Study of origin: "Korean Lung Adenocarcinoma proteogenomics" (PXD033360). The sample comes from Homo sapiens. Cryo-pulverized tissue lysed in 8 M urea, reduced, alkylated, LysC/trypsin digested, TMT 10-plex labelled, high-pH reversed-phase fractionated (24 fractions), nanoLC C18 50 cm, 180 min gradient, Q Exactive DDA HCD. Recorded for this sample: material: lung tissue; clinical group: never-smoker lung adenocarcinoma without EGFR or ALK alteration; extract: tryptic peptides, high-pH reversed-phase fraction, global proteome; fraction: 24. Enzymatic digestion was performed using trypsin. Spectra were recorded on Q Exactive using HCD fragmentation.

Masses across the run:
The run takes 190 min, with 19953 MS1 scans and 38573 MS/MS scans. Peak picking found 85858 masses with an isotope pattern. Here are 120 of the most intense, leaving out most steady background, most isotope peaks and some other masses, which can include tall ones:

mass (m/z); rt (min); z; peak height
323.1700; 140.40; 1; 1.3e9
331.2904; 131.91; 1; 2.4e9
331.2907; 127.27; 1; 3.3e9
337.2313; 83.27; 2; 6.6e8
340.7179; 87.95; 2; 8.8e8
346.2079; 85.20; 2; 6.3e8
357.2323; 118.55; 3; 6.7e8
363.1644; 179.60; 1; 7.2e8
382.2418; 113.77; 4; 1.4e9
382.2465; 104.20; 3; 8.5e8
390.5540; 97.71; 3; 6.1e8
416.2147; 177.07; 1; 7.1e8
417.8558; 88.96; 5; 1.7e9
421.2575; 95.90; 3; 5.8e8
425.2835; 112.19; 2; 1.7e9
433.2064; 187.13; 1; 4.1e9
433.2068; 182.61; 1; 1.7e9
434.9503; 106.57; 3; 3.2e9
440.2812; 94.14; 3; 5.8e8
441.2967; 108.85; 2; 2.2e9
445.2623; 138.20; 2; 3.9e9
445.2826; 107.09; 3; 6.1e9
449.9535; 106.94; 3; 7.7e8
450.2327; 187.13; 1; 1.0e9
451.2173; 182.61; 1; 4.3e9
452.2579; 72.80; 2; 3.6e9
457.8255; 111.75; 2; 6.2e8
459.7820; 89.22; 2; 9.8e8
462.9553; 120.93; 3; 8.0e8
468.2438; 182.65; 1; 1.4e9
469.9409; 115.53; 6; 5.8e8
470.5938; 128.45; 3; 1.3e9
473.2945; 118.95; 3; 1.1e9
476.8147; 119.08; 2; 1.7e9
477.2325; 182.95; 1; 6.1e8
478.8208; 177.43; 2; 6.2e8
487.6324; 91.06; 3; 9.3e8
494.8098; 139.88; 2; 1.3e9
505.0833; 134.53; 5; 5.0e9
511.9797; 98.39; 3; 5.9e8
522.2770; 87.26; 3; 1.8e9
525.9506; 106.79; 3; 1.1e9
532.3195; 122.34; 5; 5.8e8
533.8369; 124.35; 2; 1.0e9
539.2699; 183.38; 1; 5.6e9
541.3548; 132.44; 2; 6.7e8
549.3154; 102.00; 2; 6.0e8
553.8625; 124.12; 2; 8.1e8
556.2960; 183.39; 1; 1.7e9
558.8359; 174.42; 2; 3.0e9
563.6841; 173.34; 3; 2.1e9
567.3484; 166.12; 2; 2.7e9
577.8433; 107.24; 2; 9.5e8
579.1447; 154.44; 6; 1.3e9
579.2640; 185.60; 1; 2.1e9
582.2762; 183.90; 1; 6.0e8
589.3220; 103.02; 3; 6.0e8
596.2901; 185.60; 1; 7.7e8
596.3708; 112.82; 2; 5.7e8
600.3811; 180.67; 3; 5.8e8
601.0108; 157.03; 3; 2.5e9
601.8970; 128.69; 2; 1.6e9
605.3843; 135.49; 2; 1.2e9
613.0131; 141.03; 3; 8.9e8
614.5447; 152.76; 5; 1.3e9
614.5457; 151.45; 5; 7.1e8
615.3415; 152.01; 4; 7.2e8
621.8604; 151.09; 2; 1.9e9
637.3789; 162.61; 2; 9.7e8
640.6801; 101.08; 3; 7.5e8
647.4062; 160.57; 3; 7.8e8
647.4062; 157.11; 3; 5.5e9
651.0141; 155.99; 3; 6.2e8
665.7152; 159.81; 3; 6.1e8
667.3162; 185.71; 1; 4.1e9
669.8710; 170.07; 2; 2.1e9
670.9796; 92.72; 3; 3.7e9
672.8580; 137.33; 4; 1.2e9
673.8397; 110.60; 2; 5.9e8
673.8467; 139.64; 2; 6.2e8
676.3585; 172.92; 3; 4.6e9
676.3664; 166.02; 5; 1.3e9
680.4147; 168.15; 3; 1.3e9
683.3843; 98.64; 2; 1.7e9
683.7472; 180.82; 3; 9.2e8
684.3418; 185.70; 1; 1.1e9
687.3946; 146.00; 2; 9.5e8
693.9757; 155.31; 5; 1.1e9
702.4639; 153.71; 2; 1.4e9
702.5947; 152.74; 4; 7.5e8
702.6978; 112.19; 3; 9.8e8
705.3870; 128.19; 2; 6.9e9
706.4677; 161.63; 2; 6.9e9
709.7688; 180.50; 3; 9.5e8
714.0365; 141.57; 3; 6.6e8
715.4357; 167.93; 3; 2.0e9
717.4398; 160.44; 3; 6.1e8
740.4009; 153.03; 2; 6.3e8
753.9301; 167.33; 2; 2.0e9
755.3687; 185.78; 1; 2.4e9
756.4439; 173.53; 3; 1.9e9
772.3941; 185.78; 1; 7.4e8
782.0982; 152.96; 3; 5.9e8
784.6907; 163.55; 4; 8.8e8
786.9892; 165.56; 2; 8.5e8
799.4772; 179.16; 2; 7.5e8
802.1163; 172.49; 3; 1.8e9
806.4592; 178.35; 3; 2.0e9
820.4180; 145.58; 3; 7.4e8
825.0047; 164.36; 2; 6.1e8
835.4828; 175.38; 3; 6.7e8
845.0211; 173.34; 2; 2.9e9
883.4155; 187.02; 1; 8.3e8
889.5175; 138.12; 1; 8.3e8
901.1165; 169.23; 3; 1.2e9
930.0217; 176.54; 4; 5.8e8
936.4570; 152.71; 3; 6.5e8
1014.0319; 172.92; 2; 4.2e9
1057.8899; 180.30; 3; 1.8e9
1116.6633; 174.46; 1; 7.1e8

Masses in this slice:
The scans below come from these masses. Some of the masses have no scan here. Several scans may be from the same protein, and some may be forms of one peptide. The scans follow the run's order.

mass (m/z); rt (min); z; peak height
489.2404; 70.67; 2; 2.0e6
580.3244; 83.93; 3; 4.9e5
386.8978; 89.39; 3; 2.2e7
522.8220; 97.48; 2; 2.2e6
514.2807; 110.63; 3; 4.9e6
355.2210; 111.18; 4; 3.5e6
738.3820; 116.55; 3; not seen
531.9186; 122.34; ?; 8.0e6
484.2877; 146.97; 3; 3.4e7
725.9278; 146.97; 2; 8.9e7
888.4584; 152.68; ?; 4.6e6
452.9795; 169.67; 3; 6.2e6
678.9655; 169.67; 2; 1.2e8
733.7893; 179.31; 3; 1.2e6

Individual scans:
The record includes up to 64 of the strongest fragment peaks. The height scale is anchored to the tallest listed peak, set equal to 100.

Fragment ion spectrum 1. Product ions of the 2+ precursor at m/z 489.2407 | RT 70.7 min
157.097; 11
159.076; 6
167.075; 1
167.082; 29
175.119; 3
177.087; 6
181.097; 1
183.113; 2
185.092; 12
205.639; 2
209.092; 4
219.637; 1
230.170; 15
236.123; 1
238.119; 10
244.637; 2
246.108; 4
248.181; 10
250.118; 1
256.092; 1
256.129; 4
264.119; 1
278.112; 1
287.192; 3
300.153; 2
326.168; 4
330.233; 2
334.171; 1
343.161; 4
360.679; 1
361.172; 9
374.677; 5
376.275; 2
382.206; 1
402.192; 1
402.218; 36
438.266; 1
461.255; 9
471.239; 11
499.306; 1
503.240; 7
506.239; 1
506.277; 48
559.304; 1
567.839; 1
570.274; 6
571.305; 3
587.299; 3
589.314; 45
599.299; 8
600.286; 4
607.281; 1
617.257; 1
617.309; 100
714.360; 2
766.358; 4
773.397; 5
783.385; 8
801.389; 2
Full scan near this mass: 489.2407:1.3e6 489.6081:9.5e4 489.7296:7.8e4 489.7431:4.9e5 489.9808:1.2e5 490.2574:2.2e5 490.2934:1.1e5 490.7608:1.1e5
Interpretation: [TMT6plex]-GDSQPSAS, probability 95%
Annotated peaks:
mz,ion
157.10,PS-CO internal
159.08,y2-H2O
167.08,PS-H2O internal
177.09,y2
185.09,PS internal
230.17,intact tag
238.12,PSA-H2O internal
246.11,y3-H2O
256.13,PSA internal
264.12,y3
287.19,b1
343.16,y4-H2O
361.17,y4
402.22,b2
461.26,a3
471.24,b3-H2O
589.31,a4
599.30,b4-H2O
600.29,b4-NH3
617.31,b4
714.36,b5
773.40,a6
783.39,b6-H2O
801.39,b6

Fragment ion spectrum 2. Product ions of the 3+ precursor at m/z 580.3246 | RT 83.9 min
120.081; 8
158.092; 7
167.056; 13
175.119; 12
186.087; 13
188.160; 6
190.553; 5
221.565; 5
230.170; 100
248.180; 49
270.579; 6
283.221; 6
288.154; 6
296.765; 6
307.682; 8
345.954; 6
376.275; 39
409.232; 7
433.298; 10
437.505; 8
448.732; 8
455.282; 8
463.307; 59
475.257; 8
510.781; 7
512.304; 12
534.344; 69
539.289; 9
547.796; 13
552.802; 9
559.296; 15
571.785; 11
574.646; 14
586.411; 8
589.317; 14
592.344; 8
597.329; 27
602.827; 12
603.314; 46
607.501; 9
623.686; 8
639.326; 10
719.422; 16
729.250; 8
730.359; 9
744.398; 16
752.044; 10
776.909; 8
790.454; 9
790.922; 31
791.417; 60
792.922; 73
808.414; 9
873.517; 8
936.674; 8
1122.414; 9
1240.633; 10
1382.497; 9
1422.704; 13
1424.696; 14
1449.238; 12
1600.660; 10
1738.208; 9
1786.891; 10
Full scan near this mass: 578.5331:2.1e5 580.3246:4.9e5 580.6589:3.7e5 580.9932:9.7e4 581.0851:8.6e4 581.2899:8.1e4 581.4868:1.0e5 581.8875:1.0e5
Interpretation: [TMT6plex]-NNRFTSAGQASK[TMT6plex], probability 99%
Annotated peaks:
mz,ion
120.08,Imm-F
230.17,intact tag
307.68,b3^2+
376.28,y1
463.31,y2
475.26,b6^2+
534.34,y3
539.29,b8^2+
574.65,precursor-NH3^3+
597.33,b3-NH3
603.31,b9^2+
719.42,y5
744.40,b4-NH3
790.45,y6

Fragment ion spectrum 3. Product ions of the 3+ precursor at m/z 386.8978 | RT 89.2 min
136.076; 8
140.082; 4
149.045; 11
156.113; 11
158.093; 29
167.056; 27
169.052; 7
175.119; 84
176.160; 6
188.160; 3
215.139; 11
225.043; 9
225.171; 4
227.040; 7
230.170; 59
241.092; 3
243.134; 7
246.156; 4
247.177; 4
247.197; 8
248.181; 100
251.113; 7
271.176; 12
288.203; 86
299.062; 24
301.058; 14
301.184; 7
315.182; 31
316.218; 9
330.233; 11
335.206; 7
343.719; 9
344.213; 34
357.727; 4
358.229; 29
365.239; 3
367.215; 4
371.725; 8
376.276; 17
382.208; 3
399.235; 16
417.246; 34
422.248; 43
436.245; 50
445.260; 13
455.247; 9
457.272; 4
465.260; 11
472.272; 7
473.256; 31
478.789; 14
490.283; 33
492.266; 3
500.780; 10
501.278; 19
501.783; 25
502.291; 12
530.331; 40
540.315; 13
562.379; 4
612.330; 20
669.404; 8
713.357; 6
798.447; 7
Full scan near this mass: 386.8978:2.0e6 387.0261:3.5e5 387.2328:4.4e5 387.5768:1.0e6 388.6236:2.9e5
Interpretation: [TMT6plex]-NERLELR, probability 99%
Annotated peaks:
mz,ion
158.09,y1-NH3
175.12,y1
215.14,LE-CO internal
230.17,intact tag
243.13,LE internal
271.18,y2-NH3
288.20,y2
315.18,b3^2+
316.22,a1
335.21,y5-NH3^2+
343.72,y5^2+
344.21,b1
371.73,b4^2+
399.24,y3-H2O
417.25,y3
436.25,b5^2+
445.26,a2
455.25,b2-H2O
473.26,b2
530.33,y4
612.33,b3-NH3
669.40,y5-NH3
798.45,y6-NH3

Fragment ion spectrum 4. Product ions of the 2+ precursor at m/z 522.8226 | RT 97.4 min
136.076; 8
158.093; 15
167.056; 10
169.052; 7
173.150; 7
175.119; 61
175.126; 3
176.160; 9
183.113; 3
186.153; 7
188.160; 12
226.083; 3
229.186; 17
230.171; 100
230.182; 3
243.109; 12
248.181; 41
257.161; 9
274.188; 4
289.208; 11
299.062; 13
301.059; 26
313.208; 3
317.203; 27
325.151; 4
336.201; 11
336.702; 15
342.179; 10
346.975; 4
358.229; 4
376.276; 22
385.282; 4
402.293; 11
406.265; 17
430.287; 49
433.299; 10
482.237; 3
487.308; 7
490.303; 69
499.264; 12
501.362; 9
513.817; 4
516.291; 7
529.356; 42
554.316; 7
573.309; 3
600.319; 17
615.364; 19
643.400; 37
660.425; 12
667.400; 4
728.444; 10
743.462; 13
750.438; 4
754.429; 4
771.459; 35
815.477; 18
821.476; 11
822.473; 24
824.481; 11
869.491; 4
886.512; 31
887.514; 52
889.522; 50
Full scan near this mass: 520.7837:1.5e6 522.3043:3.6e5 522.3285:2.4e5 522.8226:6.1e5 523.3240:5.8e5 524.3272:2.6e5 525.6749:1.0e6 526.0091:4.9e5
Interpretation: [TMT6plex]-SIVNQVR, probability 99%
Annotated peaks:
mz,ion
158.09,y1-NH3
175.12,y1
230.17,intact tag
257.16,y2-NH3
274.19,y2
289.21,a1
317.20,b1
342.18,VNQ internal
402.29,a2
430.29,b2
499.26,y4-NH3
501.36,a3
513.82,precursor-H2O^2+
516.29,y4
529.36,b3
615.36,y5
643.40,b4
728.44,y6
743.46,a5
754.43,b5-NH3
771.46,b5

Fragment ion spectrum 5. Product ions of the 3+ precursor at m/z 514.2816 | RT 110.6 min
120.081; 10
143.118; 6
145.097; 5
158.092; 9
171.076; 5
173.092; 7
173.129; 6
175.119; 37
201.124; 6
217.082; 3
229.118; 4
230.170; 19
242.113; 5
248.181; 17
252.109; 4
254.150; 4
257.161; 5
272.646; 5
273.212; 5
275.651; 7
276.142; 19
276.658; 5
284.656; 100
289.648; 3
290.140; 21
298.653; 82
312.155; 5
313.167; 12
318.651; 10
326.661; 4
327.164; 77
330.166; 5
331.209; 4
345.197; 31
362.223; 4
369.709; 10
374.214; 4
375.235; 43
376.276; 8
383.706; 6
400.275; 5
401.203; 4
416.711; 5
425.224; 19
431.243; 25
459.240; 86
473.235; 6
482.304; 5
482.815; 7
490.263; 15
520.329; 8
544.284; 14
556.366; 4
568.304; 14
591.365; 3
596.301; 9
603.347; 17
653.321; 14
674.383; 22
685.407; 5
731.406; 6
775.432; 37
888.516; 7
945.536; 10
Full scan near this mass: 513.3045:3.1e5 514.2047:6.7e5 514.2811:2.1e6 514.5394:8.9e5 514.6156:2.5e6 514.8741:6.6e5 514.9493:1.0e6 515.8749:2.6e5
Interpretation: [TMT6plex]-DNHGLTALDTVR, probability 99%
Annotated peaks:
mz,ion
145.10,TA-CO internal
158.09,y1-NH3
173.09,TA internal
173.13,TV-CO internal
175.12,y1
201.12,TV internal
217.08,DT internal
229.12,LD internal
230.17,intact tag
252.11,NH internal
257.16,y2-NH3
289.65,b3-H2O^2+
290.14,b3-NH3^2+
298.65,b3^2+
312.16,LDT-H2O internal
318.65,b4-NH3^2+
327.16,b4^2+
330.17,LDT internal
345.20,b1
375.24,y3
383.71,b5^2+
401.20,TALD internal
425.22,b6-H2O^2+
431.24,a2
459.24,b2
473.24,y4-NH3
490.26,y4
568.30,a3
596.30,b3
603.35,y5
653.32,b4
674.38,y6
775.43,y7
888.52,y8
945.54,y9

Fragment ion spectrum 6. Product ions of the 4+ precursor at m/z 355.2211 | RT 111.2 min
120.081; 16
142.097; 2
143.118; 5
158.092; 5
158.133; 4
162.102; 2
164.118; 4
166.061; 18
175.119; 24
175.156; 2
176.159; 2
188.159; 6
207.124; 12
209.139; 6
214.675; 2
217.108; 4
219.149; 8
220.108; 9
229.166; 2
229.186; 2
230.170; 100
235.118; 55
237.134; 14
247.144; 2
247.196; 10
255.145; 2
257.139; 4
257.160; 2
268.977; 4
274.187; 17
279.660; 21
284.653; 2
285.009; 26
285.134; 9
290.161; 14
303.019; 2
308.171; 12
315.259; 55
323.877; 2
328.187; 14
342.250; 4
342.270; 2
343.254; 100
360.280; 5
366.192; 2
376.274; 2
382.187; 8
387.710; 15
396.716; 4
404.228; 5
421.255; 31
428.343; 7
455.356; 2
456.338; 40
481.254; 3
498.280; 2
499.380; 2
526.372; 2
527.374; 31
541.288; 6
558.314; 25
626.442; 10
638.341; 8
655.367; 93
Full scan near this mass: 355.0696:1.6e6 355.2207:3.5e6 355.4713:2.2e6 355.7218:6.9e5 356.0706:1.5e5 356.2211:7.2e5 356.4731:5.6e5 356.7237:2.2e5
Interpretation: [TMT6plex]-IIAVHPHFVR, probability 99%
Annotated peaks:
mz,ion
120.08,Imm-F
158.09,y1-NH3
175.12,y1
207.12,HP-CO internal
209.14,VH-CO internal
219.15,FV-CO internal
230.17,intact tag
235.12,HP internal
237.13,VH internal
247.14,FV internal
257.14,HF-CO internal
257.16,y2-NH3
274.19,y2
279.66,y4^2+
285.13,HF internal
308.17,AVH internal
315.26,a1
328.19,y5^2+
343.25,b1
382.19,PHF internal
396.72,y6^2+
404.23,y3-NH3
421.26,y3
428.34,a2
456.34,b2
481.25,PHFV internal
499.38,a3
527.37,b3
541.29,y4-NH3
558.31,y4
626.44,b4
638.34,y5-NH3
655.37,y5

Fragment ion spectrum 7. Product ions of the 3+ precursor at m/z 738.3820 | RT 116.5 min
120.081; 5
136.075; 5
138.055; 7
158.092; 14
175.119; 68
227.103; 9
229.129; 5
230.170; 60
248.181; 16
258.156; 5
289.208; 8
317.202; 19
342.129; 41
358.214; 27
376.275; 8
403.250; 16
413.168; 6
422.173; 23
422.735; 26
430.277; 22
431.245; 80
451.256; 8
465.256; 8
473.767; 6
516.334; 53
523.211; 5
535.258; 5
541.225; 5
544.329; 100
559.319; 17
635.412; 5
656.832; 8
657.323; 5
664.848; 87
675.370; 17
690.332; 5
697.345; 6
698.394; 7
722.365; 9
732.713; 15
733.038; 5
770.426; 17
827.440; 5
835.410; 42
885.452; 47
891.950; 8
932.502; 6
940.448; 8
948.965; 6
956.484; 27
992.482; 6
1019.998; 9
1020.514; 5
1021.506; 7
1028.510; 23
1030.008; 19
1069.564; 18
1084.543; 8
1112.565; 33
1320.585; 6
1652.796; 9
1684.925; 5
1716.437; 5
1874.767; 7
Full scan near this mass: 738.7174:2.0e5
Interpretation: [TMT6plex]-SNIPEDAQGVEEREALAR, probability 99%
Annotated peaks:
mz,ion
158.09,y1-NH3
175.12,y1
227.10,PE internal
229.13,y2-NH3
230.17,intact tag
289.21,a1
317.20,b1
342.13,PED internal
358.21,y6^2+
403.25,a2
413.17,PEDA internal
422.74,y7^2+
430.28,y4
431.25,b2
516.33,a3
541.23,PEDAQ internal
544.33,b3
559.32,y5
664.85,y12^2+
698.39,y6-NH3
722.37,y13^2+
732.71,precursor-NH3^3+
770.43,b5
827.44,y7-NH3
835.41,y15^2+
885.45,b6
891.95,y16^2+
948.97,y17^2+
956.48,b7
1084.54,b8
1112.57,y10-NH3
1652.80,y15-NH3

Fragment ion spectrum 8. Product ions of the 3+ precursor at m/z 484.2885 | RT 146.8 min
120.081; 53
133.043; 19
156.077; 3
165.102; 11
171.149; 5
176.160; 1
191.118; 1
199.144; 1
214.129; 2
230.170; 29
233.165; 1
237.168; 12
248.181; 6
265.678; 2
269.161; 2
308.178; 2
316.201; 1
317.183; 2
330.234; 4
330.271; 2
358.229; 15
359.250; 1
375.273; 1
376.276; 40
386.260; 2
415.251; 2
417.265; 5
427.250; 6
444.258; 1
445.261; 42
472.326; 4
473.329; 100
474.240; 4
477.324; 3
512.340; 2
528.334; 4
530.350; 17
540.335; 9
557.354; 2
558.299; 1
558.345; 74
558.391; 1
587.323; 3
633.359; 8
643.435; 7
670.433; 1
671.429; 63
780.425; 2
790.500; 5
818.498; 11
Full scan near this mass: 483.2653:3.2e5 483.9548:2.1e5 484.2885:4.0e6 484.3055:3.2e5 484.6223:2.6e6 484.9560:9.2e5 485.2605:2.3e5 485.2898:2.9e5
Interpretation: [TMT6plex]-QSLLFC[Carbamidomethyl]PK[TMT6plex], probability 99%
Annotated peaks:
mz,ion
120.08,Imm-F
133.04,Imm-C(cam)
230.17,intact tag
237.17,y2^2+
317.18,y3^2+
330.23,a1
358.23,b1
359.25,y1-NH3
376.28,y1
417.27,a2
427.25,b2-H2O
445.26,b2
473.33,y2
530.35,a3
540.34,b3-H2O
558.35,b3
633.36,y3
643.44,a4
671.43,b4
780.43,y4
790.50,a5
818.50,b5

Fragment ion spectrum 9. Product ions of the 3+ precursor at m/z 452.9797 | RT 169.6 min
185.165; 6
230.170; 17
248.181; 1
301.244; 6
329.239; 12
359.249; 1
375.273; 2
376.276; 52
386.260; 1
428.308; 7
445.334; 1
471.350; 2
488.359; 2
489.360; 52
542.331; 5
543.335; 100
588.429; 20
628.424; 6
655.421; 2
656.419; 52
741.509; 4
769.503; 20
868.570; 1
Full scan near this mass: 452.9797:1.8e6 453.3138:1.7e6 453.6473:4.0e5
Interpretation: [TMT6plex]-VVDLLVIK[TMT6plex], probability 99%
Annotated peaks:
mz,ion
230.17,intact tag
301.24,a1
329.24,b1
359.25,y1-NH3
376.28,y1
428.31,b2
471.35,y2-H2O
489.36,y2
543.34,b3
588.43,y3
628.42,a4
656.42,b4
741.51,a5
769.50,b5
868.57,b6

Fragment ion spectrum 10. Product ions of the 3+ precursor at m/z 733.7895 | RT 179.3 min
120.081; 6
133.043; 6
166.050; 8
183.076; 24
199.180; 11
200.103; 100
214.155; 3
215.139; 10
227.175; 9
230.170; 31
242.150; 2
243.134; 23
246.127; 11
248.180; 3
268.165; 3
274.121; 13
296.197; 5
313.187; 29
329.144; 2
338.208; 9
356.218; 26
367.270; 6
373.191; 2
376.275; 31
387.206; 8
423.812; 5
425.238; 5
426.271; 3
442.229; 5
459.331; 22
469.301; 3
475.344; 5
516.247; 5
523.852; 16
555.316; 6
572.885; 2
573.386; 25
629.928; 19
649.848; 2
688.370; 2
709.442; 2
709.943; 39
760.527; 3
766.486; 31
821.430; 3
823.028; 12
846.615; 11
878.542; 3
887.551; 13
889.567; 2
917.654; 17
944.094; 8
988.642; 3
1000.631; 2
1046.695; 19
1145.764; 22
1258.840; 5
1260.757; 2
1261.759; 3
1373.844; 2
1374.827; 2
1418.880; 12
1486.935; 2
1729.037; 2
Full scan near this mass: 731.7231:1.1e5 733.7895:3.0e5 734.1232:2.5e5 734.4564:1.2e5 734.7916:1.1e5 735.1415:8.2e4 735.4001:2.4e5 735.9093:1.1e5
Interpretation: AQIIELLC[Carbamidomethyl]IVEALK[TMT6plex]K[TMT6plex], probability 99%
Annotated peaks:
mz,ion
133.04,Imm-C(cam)
183.08,b2-NH3
199.18,II-CO internal
200.10,b2
214.16,QI-CO internal
215.14,IE-CO internal
227.18,II internal
230.17,intact tag
242.15,QI internal
243.13,IE internal
246.13,LC[Carbamidomethyl]-CO internal
274.12,LC[Carbamidomethyl] internal
313.19,b3
338.21,IIE-H2O internal
356.22,IIE internal
367.27,y2^2+
373.19,C[Carbamidomethyl]IV internal
376.28,y1
387.21,LLC[Carbamidomethyl] internal
423.81,y3^2+
426.27,b4
459.33,y4^2+
469.30,IIEL internal
516.25,ELLC[Carbamidomethyl] internal
523.85,y5^2+
555.32,b5
573.39,y6^2+
629.93,y7^2+
709.94,y8^2+
766.49,y9^2+
823.03,y10^2+
846.62,y3
878.54,y11-H2O^2+
887.55,y11^2+
917.65,y4
944.09,y12^2+
1000.63,y13^2+
1046.70,y5
1145.76,y6
1258.84,y7
1418.88,y8

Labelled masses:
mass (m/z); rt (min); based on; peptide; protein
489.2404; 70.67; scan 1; [TMT6plex]-GDSQPSAS; OCIAD2
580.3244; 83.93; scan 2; [TMT6plex]-NNRFTSAGQASK[TMT6plex]; HNRNPLL
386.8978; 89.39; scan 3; [TMT6plex]-NERLELR; EIF3B
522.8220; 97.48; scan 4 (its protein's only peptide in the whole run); [TMT6plex]-SIVNQVR; DCAF5 (rests on one peptide)
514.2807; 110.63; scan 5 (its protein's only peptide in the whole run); [TMT6plex]-DNHGLTALDTVR; ANKS1A (rests on one peptide)
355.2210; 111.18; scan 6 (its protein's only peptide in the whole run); [TMT6plex]-IIAVHPHFVR; VPS41 (rests on one peptide)
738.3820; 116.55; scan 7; [TMT6plex]-SNIPEDAQGVEEREALAR; KIF13B
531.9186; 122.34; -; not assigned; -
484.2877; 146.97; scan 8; [TMT6plex]-QSLLFC[Carbamidomethyl]PK[TMT6plex]; OCIAD2
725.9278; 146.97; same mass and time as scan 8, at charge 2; [TMT6plex]-QSLLFC[Carbamidomethyl]PK[TMT6plex]; OCIAD2
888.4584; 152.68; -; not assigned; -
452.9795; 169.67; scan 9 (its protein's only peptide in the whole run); [TMT6plex]-VVDLLVIK[TMT6plex]; NDUFA6 (rests on one peptide)
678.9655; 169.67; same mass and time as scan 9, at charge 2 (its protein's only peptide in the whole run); [TMT6plex]-VVDLLVIK[TMT6plex]; NDUFA6 (rests on one peptide)
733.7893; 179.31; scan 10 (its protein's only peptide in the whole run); AQIIELLC[Carbamidomethyl]IVEALK[TMT6plex]K[TMT6plex]; CD2AP (rests on one peptide)

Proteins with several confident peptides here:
- Scans 1 and 8: 2 peptides of OCIA domain-containing protein 2 (OCIAD2, Q56VL3). These scans cover residues 22-29 and 147-154 of its 154 residues.